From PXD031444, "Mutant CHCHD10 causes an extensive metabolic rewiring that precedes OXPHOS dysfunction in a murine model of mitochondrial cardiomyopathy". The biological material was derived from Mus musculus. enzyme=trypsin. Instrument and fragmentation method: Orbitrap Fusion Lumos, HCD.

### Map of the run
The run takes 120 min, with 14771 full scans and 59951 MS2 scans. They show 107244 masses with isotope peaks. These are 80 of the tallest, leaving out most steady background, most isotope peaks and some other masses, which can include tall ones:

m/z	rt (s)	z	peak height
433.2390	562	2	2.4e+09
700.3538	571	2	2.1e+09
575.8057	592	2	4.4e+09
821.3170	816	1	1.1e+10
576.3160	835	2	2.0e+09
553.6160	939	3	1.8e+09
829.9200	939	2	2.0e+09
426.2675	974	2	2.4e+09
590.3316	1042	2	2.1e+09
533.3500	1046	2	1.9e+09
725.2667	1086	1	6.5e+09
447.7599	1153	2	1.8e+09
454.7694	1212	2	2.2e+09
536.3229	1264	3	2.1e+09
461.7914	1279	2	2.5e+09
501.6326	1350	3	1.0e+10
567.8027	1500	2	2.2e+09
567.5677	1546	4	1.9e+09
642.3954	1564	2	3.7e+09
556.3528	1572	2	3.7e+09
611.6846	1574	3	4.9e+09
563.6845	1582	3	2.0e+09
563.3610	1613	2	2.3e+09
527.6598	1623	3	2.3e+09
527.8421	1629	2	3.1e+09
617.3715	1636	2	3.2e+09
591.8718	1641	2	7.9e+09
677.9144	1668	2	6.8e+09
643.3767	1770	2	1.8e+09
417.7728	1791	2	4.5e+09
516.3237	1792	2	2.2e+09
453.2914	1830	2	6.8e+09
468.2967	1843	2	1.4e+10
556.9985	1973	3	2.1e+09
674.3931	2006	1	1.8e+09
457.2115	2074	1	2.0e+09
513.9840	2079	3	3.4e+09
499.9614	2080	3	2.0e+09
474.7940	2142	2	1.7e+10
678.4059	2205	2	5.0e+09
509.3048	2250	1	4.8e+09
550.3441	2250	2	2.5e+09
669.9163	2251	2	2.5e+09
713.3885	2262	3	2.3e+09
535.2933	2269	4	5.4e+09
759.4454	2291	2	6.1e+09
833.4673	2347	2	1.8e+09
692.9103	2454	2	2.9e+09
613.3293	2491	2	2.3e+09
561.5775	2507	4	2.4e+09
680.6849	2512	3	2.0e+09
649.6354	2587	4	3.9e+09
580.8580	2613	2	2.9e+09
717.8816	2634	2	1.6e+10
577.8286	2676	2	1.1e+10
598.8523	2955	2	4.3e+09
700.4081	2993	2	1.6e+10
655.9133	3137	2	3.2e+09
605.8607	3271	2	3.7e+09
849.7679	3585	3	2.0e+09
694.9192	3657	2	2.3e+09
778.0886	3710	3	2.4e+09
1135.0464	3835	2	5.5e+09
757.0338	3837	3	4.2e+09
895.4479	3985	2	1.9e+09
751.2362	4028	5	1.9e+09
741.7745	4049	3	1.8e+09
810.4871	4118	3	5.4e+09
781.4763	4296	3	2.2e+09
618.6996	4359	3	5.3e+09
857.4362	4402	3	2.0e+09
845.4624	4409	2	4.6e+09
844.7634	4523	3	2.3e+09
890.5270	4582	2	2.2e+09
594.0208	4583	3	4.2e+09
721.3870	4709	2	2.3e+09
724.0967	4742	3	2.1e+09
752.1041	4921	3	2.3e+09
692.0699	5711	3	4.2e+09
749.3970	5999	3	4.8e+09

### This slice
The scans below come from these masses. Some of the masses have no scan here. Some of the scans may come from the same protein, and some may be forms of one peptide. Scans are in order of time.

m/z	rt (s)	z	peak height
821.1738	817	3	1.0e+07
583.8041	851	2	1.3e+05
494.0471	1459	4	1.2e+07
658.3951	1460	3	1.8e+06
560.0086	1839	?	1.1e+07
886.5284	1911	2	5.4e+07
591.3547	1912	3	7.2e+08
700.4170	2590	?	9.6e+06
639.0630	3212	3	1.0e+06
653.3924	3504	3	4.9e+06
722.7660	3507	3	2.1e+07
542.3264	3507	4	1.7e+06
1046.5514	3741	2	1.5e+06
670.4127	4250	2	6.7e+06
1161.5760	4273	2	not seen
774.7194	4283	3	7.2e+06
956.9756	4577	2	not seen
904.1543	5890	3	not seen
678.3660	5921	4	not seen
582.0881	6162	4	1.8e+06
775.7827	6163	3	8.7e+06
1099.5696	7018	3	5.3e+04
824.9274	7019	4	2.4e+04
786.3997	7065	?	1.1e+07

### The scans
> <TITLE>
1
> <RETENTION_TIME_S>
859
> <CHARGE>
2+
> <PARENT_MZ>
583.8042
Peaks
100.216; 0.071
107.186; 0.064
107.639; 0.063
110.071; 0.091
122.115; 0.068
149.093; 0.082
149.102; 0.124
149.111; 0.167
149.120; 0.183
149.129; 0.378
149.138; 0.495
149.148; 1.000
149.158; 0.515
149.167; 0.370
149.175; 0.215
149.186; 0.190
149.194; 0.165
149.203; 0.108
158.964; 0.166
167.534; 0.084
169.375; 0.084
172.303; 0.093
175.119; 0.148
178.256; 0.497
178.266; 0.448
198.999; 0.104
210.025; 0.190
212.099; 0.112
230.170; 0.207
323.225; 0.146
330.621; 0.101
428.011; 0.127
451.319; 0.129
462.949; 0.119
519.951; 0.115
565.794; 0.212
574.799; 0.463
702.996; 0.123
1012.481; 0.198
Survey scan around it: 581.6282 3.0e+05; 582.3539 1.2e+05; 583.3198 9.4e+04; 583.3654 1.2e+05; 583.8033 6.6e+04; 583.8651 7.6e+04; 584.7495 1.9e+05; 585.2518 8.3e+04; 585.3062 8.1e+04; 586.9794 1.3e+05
Proposed peptide: unidentified

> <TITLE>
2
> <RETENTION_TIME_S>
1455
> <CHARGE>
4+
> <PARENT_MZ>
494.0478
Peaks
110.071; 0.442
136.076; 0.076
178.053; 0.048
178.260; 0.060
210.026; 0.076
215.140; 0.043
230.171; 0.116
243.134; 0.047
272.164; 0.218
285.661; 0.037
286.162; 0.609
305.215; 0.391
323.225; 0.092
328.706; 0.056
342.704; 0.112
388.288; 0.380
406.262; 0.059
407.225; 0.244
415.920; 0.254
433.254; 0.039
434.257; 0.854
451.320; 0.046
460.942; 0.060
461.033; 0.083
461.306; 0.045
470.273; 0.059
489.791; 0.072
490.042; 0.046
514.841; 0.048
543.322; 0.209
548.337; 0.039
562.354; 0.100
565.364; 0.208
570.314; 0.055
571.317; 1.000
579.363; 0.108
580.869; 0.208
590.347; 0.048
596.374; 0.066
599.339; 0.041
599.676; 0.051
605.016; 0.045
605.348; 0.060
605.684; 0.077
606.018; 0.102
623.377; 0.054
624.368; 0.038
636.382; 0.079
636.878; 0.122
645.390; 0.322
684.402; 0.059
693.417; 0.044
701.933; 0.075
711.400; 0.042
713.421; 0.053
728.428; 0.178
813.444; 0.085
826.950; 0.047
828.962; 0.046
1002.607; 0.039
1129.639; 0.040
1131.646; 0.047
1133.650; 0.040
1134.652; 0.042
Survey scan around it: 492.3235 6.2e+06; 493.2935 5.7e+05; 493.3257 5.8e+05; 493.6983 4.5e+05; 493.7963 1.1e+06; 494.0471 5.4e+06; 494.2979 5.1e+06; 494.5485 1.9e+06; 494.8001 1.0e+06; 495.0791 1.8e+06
Proposed peptide: (tmtpro)-EHIEK(tmtpro)YK(tmtpro)N, very high
Protein: Medium-chain specific acyl-CoA dehydrogenase, mitochondrial (Acadm, P45952)
Assigned peaks:
ion	m/z
b2	571.317
b1	434.257
b2^2	286.162
imm H	110.071
whole tag	305.215
y5^2	645.390
b5^3	415.920
b4^2	407.225
a2	543.322
y4^2	580.869
y2	565.364
y3	728.428
y5-NH3^2	636.878
b3^2	342.704
int(EK(tmtpro))	562.354
b4	813.444
y5-H2O^2	636.382
imm Y	136.076
y6^2	701.933
precursor-NH3^4	489.791
int(K(tmtpro)Y)	596.374
b6^3	470.273
a1	406.262
b3	684.402
b5^2	623.377
int(IE)	243.134
precursor-NH3^4+i	490.042
y6-NH3^2	693.417
int(IE-CO)	215.140
y3-NH3	711.400
y2-NH3	548.337

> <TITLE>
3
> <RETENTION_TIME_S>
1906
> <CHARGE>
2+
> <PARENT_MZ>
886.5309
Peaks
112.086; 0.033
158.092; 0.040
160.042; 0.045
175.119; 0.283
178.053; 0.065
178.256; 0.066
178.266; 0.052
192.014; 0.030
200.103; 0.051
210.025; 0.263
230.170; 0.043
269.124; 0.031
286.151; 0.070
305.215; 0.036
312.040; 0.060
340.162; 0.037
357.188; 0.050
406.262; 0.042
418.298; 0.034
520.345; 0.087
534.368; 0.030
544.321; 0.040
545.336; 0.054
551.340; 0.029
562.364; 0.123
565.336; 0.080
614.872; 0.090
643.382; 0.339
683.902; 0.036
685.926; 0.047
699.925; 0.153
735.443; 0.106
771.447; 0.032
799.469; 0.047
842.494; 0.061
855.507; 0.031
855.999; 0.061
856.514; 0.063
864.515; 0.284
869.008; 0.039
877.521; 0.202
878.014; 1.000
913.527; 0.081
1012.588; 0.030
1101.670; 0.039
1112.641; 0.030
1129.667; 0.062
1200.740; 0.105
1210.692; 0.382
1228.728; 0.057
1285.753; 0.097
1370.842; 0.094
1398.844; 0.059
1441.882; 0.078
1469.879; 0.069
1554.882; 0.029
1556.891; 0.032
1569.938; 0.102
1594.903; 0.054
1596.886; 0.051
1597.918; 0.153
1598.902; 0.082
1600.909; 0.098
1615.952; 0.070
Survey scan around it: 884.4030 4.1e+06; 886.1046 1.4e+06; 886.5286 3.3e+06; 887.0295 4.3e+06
Proposed peptide: (tmtpro)-TRPTVAAGAVGLAQR, very high
Protein: Medium-chain specific acyl-CoA dehydrogenase, mitochondrial (Acadm, P45952)
Assigned peaks:
ion	m/z
precursor-NH3^2	878.014
y13	1210.692
y6	643.382
y1	175.119
precursor-H2O^2	877.521
b14	1597.918
b12^2	699.925
b2	562.364
b13^2	735.443
a10	1200.740
a14	1569.938
b11	1285.753
a12	1370.842
b10^2	614.872
y10	913.527
b9^2	565.336
a13	1441.882
y2-NH3	286.151
b13	1469.879
b9	1129.667
y9	842.494
b12	1398.844
b10	1228.728
b2-NH3	545.336
int(AQ)	200.103
y3-NH3	357.188
b14^2	799.469
b1	406.262
y1-NH3	158.092
y5	544.321
a9	1101.670
whole tag	305.215
y14^2	683.902
imm R-NH3	112.086
y8	771.447
y11	1012.588
a2	534.368
b9-NH3	1112.641

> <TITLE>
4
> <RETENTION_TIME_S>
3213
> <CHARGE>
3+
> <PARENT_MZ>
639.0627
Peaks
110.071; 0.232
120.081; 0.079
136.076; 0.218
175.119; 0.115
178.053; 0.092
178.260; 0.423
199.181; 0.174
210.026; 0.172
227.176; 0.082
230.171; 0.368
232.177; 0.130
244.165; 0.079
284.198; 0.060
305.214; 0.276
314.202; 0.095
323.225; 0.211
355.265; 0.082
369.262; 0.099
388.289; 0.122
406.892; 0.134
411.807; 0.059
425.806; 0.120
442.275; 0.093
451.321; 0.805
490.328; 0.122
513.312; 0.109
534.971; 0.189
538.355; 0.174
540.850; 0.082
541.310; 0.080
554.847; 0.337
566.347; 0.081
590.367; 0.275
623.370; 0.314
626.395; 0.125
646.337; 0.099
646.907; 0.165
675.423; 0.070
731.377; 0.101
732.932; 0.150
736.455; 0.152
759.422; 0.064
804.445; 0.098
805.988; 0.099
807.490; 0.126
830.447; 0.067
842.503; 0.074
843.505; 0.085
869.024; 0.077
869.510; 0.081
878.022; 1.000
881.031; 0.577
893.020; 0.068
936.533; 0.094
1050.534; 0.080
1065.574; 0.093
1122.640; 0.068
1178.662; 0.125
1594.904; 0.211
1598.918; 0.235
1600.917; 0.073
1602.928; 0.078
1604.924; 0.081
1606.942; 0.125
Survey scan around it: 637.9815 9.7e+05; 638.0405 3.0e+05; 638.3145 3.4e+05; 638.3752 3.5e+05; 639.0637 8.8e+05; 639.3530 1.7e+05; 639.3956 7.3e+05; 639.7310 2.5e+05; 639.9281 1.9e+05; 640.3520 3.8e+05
Proposed peptide: (tmtpro)-K(tmtpro)LEEAERK(tmtpro), moderate / (tmtpro)-K(tmtpro)IEEERAK(tmtpro), very low
The evidence is split between these peptides.
Protein: Max-interacting protein 1 (Mxi1, P50540), if the peptide is right
Assigned peaks (top candidate):
ion	m/z
y1	451.321
b4^2	554.847
whole tag	305.214
b5^2	590.367
y3	736.455
b7^2	732.932
y4	807.490
y7	1178.662
b3^2	490.328
b2^2	425.806
b1^2	369.262
y5	936.533
y6	1065.574

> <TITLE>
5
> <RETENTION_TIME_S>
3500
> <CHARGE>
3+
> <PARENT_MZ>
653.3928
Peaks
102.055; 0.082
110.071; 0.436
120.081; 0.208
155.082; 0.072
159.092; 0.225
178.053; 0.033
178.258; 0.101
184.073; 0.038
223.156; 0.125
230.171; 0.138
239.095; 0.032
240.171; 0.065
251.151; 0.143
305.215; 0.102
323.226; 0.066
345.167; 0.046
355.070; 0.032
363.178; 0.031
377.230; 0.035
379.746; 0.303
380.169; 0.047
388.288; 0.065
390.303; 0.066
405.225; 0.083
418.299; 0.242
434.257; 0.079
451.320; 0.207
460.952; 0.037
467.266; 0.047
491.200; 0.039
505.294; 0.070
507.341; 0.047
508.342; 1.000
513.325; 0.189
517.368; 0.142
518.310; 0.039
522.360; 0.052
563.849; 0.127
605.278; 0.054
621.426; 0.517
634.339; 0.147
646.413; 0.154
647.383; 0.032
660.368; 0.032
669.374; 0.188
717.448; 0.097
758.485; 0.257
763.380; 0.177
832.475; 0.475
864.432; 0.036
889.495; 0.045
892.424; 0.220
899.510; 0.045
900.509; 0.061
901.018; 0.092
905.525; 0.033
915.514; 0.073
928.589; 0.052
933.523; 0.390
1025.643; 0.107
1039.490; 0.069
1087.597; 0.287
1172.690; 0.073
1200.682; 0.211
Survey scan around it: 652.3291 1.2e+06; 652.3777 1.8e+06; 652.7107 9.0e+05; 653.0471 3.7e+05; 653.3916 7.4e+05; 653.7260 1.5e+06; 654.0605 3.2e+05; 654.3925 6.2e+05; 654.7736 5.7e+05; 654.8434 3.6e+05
Proposed peptide: (tmtpro)-IVEADTPGIHIGK(tmtpro), very high
Protein: Medium-chain specific acyl-CoA dehydrogenase, mitochondrial (Acadm, P45952)
Assigned peaks:
ion	m/z
y2	508.342
y3	621.426
b5	832.475
imm H	110.071
b6	933.523
y4^2	379.746
b8	1087.597
y4	758.485
b1	418.299
b9	1200.682
y1	451.320
y7^2	513.325
b10^2	669.374
b3	646.413
int(IH)	251.151
b2	517.368
y8^2	563.849
int(IH-CO)	223.156
y7	1025.643
whole tag	305.215
b4	717.448
int(PGIH)	405.225
imm E	102.055
b6-H2O	915.514
a9	1172.690
int(PG)	155.082
a1	390.303
y6	928.589
int(PGIHI)	518.310
a6	905.525
precursor-H2O^3	647.383
b10-H2O^2	660.368

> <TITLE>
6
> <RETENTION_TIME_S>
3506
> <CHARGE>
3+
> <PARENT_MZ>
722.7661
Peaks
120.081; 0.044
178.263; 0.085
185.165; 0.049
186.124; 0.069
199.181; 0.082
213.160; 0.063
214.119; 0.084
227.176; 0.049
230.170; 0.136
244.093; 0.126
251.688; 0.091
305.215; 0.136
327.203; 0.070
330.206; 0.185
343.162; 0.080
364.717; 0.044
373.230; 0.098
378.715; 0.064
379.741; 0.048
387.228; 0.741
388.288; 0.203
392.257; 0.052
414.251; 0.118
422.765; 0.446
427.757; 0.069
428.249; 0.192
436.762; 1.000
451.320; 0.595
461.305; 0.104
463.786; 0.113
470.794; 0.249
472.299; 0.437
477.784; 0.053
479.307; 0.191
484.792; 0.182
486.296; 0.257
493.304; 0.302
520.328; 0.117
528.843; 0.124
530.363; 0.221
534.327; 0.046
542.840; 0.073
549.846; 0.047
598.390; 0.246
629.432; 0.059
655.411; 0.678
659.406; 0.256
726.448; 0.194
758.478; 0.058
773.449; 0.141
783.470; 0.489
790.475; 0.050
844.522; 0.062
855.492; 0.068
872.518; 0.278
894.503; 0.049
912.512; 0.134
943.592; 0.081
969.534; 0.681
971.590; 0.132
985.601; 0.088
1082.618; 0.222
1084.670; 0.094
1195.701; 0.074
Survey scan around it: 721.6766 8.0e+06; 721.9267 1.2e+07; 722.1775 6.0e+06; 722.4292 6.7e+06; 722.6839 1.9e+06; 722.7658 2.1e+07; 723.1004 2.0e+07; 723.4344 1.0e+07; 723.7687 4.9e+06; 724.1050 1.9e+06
Proposed peptide: VPK(tmtpro)ENVLIGEGAGFK(tmtpro), very high
Protein: Medium-chain specific acyl-CoA dehydrogenase, mitochondrial (Acadm, P45952)
Assigned peaks:
ion	m/z
b5^2	436.762
y7	969.534
y3	655.411
y1	451.320
y5	783.470
b5	872.518
b6^2	486.296
int(PK(tmtpro)E)	659.406
y2	598.390
y8	1082.618
int(PK(tmtpro))	530.363
y4	726.448
b5-NH3^2	428.249
int(PK(tmtpro)EN)	773.449
whole tag	305.215
y6	912.512
b6	971.590
int(EN)	244.093
b7	1084.670
int(PK(tmtpro)ENVL)	985.601
int(NV)	214.119
int(LI-CO)	199.181
a6	943.592
int(ENV)	343.162
y9	1195.701
b7^2	542.840
int(NVL)	327.203
int(NV-CO)	186.124
b5-H2O^2	427.757
b5-NH3	855.492
int(VL)	213.160
a5	844.522
b3	629.432
b4	758.478
b6-NH3^2	477.784
int(VL-CO)	185.165
int(LI)	227.176
y6-H2O	894.503
b4^2	379.741
b7-NH3^2	534.327
imm F	120.081

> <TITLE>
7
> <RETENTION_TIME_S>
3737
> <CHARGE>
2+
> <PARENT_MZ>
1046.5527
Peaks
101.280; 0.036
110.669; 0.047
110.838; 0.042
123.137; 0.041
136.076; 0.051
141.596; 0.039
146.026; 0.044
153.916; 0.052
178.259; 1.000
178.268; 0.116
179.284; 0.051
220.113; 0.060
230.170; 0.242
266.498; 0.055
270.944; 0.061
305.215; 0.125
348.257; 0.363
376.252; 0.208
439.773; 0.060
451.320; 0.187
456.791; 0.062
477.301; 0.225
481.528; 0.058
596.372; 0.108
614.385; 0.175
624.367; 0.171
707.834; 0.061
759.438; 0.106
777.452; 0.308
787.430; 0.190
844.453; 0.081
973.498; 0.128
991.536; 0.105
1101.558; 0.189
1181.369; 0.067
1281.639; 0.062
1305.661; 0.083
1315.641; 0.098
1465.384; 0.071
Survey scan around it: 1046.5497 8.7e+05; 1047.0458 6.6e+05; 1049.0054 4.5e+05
Proposed peptide: (tmtpro)-ATFYGEQVDYYK(tmtpro), very high
Protein: Ras GTPase-activating-like protein IQGAP1 (Iqgap1, Q9JKF1)
Assigned peaks:
ion	m/z
a1	348.257
y3	777.452
b2	477.301
b1	376.252
b4	787.430
b7	1101.558
y1	451.320
y2	614.385
b3	624.367
b6	973.498
whole tag	305.215
a3	596.372
y3-H2O	759.438
y5	991.536
b9	1315.641
y8	1305.661
b5	844.453
imm Y	136.076

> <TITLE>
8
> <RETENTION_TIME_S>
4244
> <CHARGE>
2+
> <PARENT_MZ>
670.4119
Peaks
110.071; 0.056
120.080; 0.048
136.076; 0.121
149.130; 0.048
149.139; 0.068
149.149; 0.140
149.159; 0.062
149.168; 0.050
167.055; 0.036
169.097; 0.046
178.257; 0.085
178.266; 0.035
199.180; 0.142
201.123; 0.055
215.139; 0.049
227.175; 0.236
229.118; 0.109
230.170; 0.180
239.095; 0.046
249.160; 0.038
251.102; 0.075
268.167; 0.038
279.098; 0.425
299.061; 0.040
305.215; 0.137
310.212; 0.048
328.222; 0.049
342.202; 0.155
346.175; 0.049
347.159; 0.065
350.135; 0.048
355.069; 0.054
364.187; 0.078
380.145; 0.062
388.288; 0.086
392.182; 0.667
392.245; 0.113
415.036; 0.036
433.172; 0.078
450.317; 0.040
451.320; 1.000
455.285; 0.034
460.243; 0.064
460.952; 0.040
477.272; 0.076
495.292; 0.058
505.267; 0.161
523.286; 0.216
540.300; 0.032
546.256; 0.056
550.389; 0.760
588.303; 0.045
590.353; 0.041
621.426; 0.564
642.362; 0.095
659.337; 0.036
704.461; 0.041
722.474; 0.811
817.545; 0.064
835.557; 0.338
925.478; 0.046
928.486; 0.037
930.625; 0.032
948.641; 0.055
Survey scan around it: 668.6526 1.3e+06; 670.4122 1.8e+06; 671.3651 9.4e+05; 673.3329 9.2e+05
Proposed peptide: YDILLTAVK(tmtpro), very high
Protein: Methionine aminopeptidase 2 (Metap2, O08663)
Assigned peaks:
ion	m/z
y1	451.320
y4	722.474
y2	550.389
b3	392.182
y3	621.426
b2	279.098
y5	835.557
int(IL)	227.175
b4	505.267
int(DIL)	342.202
int(IL-CO)	199.180
whole tag	305.215
imm Y	136.076
int(DI)	229.118
a3	364.187
a4	477.272
a2	251.102
y5-H2O	817.545
int(DI-CO)	201.123
y6	948.641
int(LLT)	328.222
int(LT)	215.139
int(LLT-H2O)	310.212
y4-H2O	704.461
int(DILL)	455.285
y6-H2O	930.625

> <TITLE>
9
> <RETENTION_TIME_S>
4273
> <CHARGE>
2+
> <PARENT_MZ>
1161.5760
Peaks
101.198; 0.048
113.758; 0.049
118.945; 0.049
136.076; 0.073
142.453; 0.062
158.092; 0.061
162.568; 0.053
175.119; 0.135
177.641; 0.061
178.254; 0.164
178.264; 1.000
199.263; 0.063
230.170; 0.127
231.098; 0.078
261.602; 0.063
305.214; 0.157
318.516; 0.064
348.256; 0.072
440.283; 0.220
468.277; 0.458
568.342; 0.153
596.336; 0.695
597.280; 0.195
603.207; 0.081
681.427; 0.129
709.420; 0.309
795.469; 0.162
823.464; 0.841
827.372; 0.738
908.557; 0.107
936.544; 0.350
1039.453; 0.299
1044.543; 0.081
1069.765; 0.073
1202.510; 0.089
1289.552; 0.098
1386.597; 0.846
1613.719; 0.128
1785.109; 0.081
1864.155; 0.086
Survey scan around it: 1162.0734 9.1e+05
Proposed peptide: (tmtpro)-YQLNLPSYPDTEC(cam)VYR, very high
Protein: NAD(P)H-hydrate epimerase (Naxe, Q8K4Z3)
Assigned peaks:
ion	m/z
y11	1386.597
b4	823.464
y6	827.372
b2	596.336
b1	468.277
b5	936.544
b3	709.420
y8	1039.453
a1	440.283
y4	597.280
a4	795.469
whole tag	305.214
a2	568.342
y1	175.119
a3	681.427
y13	1613.719
a5	908.557
y10	1289.552
y9	1202.510
int(PDTEC(cam))	603.207
int(TE)	231.098
imm Y	136.076
y1-NH3	158.092

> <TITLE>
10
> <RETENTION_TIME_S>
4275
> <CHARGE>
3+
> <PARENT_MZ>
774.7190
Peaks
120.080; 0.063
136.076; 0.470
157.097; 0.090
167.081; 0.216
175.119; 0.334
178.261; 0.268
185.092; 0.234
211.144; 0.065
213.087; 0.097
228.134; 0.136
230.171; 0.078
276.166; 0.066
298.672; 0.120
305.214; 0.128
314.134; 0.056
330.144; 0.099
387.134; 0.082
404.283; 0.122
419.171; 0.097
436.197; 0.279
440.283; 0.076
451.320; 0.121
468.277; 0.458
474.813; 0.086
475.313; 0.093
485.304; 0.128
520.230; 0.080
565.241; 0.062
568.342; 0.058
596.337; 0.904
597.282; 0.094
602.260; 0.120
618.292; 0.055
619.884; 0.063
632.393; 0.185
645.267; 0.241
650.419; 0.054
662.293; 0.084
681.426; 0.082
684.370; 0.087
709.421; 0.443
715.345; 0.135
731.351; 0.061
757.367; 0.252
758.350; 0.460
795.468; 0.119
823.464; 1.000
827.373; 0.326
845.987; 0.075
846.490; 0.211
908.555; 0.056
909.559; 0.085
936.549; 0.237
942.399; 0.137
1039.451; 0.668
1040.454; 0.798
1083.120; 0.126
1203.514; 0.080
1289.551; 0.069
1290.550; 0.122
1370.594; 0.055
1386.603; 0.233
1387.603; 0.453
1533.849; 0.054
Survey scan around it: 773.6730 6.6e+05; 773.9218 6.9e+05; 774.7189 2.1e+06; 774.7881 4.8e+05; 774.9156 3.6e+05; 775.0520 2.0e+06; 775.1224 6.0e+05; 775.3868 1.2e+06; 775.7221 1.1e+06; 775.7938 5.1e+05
Same neutral mass as scan 9, in a different charge state and at about the same time. The peaks in common include scan 9's b4, b5, y1, y4, y6, y8, y10 and y11.
Proposed peptide: (tmtpro)-YQLNLPSYPDTEC(cam)VYR, very high
Protein: NAD(P)H-hydrate epimerase (Naxe, Q8K4Z3)
Assigned peaks:
ion	m/z
b4	823.464
b2	596.337
y8+i	1040.454
y8	1039.451
imm Y	136.076
b1	468.277
b3	709.421
y1	175.119
y6	827.373
b5	936.549
int(PS)	185.092
y11	1386.603
int(PS-H2O)	167.081
y7	942.399
int(LN)	228.134
whole tag	305.214
a4	795.468
int(PD)	213.087
y4	597.282
int(PS-CO)	157.097
a3	681.426
y8^2	520.230
a1	440.283
y10	1289.551
int(LP)	211.144
a2	568.342
a5	908.555
int(PDT)	314.134

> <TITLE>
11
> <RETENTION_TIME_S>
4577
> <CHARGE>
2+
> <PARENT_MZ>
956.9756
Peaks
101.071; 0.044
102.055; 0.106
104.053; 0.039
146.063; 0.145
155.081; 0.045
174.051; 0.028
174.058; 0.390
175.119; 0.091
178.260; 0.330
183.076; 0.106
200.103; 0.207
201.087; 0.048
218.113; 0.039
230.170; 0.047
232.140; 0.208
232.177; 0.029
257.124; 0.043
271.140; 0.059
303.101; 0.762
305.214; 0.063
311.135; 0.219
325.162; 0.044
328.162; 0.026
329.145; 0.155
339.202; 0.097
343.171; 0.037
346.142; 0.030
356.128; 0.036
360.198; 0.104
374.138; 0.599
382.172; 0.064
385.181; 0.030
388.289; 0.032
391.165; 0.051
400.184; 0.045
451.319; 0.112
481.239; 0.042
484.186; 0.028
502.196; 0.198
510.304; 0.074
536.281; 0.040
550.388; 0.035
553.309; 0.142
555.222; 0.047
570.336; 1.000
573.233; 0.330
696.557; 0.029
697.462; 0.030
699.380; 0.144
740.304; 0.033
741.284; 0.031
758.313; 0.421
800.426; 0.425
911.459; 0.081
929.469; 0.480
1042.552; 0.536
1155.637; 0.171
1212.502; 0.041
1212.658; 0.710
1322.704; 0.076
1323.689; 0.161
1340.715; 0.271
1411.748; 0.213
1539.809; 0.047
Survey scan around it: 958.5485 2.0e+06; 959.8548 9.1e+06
Proposed peptide: (ac)-MEAQAQGLLETEPLQGR, very high
Protein: Tumor protein D53 (Tpd52l1, O54818)
Assigned peaks:
ion	m/z
y5	570.336
b2	303.101
y11	1212.658
b3	374.138
y9	1042.552
y8	929.469
y7	800.426
b7	758.313
b1	174.058
b5	573.233
y12	1340.715
int(EAQ-H2O)	311.135
y13	1411.748
y2	232.140
int(AQ)	200.103
b4	502.196
y10	1155.637
y12-NH3	1323.689
int(EAQ)	329.145
a1	146.063
y6	699.380
y5-NH3	553.309
int(EA-H2O)	183.076
imm E	102.055
y3	360.198
int(PLQ)	339.202
y1	175.119
y8-H2O	911.459
y12-H2O	1322.704
int(AQA)	271.140
int(EA)	201.087
b5-H2O	555.222
y14	1539.809
int(EAQA)	400.184
imm Q	101.071
int(AQG)	257.124
imm M	104.053
y3-NH3	343.171
b3-H2O	356.128
b7-H2O	740.304
b7-NH3	741.284
a3	346.142
int(QAQG)	385.181
b4-H2O	484.186
int(QAQ)	328.162

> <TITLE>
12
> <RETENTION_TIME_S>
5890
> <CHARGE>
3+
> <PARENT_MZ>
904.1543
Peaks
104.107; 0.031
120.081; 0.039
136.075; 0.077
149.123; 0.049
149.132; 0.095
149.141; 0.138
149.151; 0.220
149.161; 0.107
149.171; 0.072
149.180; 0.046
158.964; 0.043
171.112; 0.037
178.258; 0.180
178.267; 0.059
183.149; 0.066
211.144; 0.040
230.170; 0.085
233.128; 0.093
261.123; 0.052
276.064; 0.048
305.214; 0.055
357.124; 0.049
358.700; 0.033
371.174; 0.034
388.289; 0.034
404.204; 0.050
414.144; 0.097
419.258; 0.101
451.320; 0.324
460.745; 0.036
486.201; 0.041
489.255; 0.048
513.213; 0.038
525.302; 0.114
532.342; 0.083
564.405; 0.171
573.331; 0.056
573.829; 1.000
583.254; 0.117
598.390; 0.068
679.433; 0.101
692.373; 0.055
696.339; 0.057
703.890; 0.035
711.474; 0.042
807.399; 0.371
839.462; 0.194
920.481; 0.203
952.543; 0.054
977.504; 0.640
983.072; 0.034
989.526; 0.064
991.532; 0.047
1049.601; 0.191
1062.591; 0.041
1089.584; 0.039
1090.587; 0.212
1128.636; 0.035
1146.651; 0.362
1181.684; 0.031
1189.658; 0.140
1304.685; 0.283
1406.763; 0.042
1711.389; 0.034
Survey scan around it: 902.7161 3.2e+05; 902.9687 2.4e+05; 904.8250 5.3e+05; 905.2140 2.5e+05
Proposed peptide: (tmtpro)-NLC(cam)DLGIVDPYPPLC(cam)DIK(tmtpro), very high
Protein: Methionine aminopeptidase 2 (Metap2, O08663)
Assigned peaks:
ion	m/z
y7^2	573.829
b6	977.504
b4	807.399
y7	1146.651
y1	451.320
b9	1304.685
b7	1090.587
b5	920.481
y4	839.462
y6	1049.601
y2	564.405
b8	1189.658
int(PPLC(cam)D)	583.254
y6^2	525.302
b1	419.258
y3	679.433
int(PY-CO)	233.128
b2	532.342
imm Y	136.075
int(PL-CO)	183.149
int(PPLC(cam)DI)	696.339
whole tag	305.214
b3	692.373
y5	952.543
int(PY)	261.123
int(C(cam)D)	276.064
y9	1406.763
int(PLC(cam)D)	486.201
a7	1062.591
int(PL)	211.144
int(LG)	171.112
y7-H2O	1128.636
y9^2	703.890
int(PLC(cam))	371.174

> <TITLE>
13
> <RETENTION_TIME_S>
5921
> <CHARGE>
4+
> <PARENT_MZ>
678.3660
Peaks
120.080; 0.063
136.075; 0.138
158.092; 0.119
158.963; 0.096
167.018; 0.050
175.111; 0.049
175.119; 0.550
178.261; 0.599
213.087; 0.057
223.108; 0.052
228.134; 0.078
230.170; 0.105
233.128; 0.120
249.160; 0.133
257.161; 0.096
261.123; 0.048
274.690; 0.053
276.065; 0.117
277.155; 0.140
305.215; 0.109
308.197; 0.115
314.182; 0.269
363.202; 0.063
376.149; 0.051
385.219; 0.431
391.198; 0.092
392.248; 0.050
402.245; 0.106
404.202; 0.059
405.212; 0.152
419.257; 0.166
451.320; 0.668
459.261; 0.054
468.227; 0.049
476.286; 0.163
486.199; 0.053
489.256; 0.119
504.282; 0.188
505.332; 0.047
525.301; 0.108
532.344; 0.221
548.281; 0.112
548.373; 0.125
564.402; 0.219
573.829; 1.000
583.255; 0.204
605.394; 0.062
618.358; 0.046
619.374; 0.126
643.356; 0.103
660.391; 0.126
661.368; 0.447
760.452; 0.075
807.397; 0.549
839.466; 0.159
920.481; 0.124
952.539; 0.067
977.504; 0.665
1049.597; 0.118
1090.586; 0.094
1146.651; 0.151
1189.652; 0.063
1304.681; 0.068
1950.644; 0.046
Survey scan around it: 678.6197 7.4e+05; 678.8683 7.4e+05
The same neutral mass as scan 12, at another charge. The peaks in common include that scan's y1, y2, y4, y5, y6, y6^2, y7 and y7^2.
Proposed peptide: (tmtpro)-NLC(cam)DLGIVDPYPPLC(cam)DIK(tmtpro), very high
Protein: Methionine aminopeptidase 2 (Metap2, O08663)
Assigned peaks:
ion	m/z
y7^2	573.829
y1	451.320
b6	977.504
b4	807.397
b2	532.344
y2	564.402
int(PPLC(cam)D)	583.255
b1	419.257
y4	839.466
y7	1146.651
imm Y	136.075
b5	920.481
int(PY-CO)	233.128
y6	1049.597
int(C(cam)D)	276.065
int(PPL)	308.197
whole tag	305.215
y6^2	525.301
b7	1090.586
b9	1304.681
y5	952.539
b8	1189.652
int(DP)	213.087
int(PLC(cam)D)	486.199
int(DPY)	376.149
int(PPLC(cam))	468.227
int(PY)	261.123

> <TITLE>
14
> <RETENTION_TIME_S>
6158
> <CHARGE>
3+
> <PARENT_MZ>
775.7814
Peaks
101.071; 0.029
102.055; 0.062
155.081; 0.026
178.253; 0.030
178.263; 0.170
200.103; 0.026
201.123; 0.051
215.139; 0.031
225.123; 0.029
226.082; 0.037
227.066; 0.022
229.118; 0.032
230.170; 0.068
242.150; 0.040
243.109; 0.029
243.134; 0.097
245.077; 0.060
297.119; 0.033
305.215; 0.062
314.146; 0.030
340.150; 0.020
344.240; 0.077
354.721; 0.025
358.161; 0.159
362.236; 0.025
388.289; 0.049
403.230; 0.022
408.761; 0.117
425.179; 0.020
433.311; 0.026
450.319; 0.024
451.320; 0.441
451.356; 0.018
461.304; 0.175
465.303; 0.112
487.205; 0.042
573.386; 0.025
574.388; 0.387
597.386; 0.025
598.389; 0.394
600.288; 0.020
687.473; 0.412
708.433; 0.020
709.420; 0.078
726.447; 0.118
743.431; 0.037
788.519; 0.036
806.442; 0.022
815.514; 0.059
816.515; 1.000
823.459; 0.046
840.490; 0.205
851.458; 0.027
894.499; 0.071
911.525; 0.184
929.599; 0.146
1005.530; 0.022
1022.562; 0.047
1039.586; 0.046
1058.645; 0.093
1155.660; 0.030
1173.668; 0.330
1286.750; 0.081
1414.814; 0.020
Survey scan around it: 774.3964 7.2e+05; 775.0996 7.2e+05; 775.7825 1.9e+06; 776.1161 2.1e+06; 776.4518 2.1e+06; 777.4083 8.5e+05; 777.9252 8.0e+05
Proposed peptide: (tmtpro)-GVLLEIEDLQANQFK(tmtpro), very high
Protein: Ras GTPase-activating-like protein IQGAP1 (Iqgap1, Q9JKF1)
Assigned peaks:
ion	m/z
b5	816.515
y1	451.320
b4	687.473
y2	598.389
b3	574.388
b8	1173.668
y4	840.490
y5	911.525
b2	461.304
int(IED)	358.161
b6	929.599
y3	726.447
int(LE)	243.134
b7	1058.645
b9	1286.750
y3-NH3	709.420
y5-NH3	894.499
imm E	102.055
whole tag	305.215
int(ED)	245.077
int(DL-CO)	201.123
y6-NH3	1022.562
y4-NH3	823.459
y6	1039.586
int(EIED)	487.205
int(LQ)	242.150
a5	788.519
int(DL)	229.118
int(LE-CO)	215.139
int(QAN)	314.146
b8-H2O	1155.660
int(LE-H2O)	225.123
int(NQ)	243.109
imm Q	101.071
a2	433.311
int(QA)	200.103
b1	362.236
int(ED-H2O)	227.066
int(IED-H2O)	340.150
y3-H2O	708.433
b10	1414.814

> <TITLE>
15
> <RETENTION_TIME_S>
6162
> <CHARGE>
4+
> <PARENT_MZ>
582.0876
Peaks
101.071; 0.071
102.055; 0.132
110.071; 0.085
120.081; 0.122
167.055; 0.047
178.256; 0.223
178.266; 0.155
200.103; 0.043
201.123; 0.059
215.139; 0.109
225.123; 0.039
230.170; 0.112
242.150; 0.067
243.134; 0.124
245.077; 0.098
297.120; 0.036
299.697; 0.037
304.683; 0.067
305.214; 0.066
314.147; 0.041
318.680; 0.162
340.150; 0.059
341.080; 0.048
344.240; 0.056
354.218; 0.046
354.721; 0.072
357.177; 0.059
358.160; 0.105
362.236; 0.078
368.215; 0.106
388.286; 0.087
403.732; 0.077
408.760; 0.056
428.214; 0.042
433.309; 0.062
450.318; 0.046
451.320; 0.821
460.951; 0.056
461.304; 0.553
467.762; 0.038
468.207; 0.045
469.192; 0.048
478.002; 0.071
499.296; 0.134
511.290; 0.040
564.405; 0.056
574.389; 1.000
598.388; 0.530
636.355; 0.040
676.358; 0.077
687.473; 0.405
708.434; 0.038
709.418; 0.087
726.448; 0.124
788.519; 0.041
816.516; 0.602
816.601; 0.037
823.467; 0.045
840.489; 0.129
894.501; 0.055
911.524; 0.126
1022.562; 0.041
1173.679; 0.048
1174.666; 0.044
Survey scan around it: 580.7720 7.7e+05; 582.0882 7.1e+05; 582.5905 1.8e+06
Same neutral mass as scan 14, at another charge and at about the same time. The peaks in common include that scan's b4, b5, b8, y1, y2, y3, y4 and y5.
Proposed peptide: (tmtpro)-GVLLEIEDLQANQFK(tmtpro), very high
Protein: Ras GTPase-activating-like protein IQGAP1 (Iqgap1, Q9JKF1)
Assigned peaks:
ion	m/z
b3	574.389
y1	451.320
b5	816.516
b2	461.304
y2	598.388
b4	687.473
imm E	102.055
y4	840.489
y5	911.524
int(LE)	243.134
y3	726.448
imm F	120.081
int(LE-CO)	215.139
int(IED)	358.160
int(ED)	245.077
y3-NH3	709.418
b1	362.236
imm Q	101.071
int(LQ)	242.150
whole tag	305.214
a2	433.309
int(IED-H2O)	340.150
int(DLQ)	357.177
y5-NH3	894.501
b8	1173.679
y4-NH3	823.467
int(QA)	200.103
int(DLQA)	428.214
int(QAN)	314.147
y6-NH3	1022.562
a5	788.519
int(LE-H2O)	225.123
y3-H2O	708.434
y2^2	299.697

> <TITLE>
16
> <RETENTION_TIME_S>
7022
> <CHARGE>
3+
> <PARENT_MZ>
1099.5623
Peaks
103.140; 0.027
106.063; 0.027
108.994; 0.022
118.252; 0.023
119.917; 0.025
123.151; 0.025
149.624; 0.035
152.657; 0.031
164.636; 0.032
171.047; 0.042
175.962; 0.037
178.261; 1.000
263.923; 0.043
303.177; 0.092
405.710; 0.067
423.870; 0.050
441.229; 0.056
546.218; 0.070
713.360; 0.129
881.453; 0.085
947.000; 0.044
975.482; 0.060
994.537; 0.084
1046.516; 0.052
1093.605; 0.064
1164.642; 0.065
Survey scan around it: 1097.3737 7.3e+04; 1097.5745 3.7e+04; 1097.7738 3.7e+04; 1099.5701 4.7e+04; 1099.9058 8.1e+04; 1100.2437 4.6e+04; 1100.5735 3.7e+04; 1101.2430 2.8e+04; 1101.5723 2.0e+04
Proposed peptide: (tmtpro)-YMNPAIVAPDAFDIIDLSAGGQLTTDQR, high
Protein: Ras GTPase-activating-like protein IQGAP1 (Iqgap1, Q9JKF1)
Assigned peaks:
ion	m/z
b3	713.360
y2	303.177
b5	881.453
b6	994.537
int(PDAFD)	546.218
b8	1164.642
b7	1093.605
y9	975.482
y10	1046.516

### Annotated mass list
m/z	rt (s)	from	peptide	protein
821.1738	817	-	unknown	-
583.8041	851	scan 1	unknown	-
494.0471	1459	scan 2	(tmtpro)-EHIEK(tmtpro)YK(tmtpro)N	Acadm
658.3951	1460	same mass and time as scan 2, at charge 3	(tmtpro)-EHIEK(tmtpro)YK(tmtpro)N	Acadm
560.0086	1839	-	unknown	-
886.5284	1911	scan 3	(tmtpro)-TRPTVAAGAVGLAQR	Acadm
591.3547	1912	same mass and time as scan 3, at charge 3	(tmtpro)-TRPTVAAGAVGLAQR	Acadm
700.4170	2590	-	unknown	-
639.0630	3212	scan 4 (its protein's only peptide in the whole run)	(tmtpro)-K(tmtpro)LEEAERK(tmtpro) (uncertain)	Mxi1, if the peptide is right (rests on one peptide)
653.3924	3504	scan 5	(tmtpro)-IVEADTPGIHIGK(tmtpro)	Acadm
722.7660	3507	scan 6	VPK(tmtpro)ENVLIGEGAGFK(tmtpro)	Acadm
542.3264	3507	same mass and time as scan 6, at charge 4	VPK(tmtpro)ENVLIGEGAGFK(tmtpro)	Acadm
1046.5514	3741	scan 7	(tmtpro)-ATFYGEQVDYYK(tmtpro)	Iqgap1
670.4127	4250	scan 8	YDILLTAVK(tmtpro)	Metap2
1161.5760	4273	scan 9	(tmtpro)-YQLNLPSYPDTEC(cam)VYR	Naxe
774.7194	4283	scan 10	(tmtpro)-YQLNLPSYPDTEC(cam)VYR	Naxe
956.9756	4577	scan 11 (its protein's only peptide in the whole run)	(ac)-MEAQAQGLLETEPLQGR	Tpd52l1 (rests on one peptide)
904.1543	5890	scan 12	(tmtpro)-NLC(cam)DLGIVDPYPPLC(cam)DIK(tmtpro)	Metap2
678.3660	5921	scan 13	(tmtpro)-NLC(cam)DLGIVDPYPPLC(cam)DIK(tmtpro)	Metap2
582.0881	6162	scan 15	(tmtpro)-GVLLEIEDLQANQFK(tmtpro)	Iqgap1
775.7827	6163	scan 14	(tmtpro)-GVLLEIEDLQANQFK(tmtpro)	Iqgap1
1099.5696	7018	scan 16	(tmtpro)-YMNPAIVAPDAFDIIDLSAGGQLTTDQR	Iqgap1
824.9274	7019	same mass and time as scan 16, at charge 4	(tmtpro)-YMNPAIVAPDAFDIIDLSAGGQLTTDQR	Iqgap1
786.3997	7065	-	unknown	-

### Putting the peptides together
- Scans 2, 3, 5 and 6: 4 peptides of Medium-chain specific acyl-CoA dehydrogenase, mitochondrial (Acadm, P45952). These scans cover residues 223-235, 257-271, 280-294 and 414-421 of its 421 residues.
- Scans 7, 14, 15 and 16: 3 peptides of Ras GTPase-activating-like protein IQGAP1 (Iqgap1, Q9JKF1). These scans cover residues 1195-1222, 1517-1528 and 1572-1586 of its 1657 residues.
- Scans 8, 12 and 13: 2 peptides of Methionine aminopeptidase 2 (Metap2, O08663). These scans cover residues 273-281 and 434-451 of its 478 residues.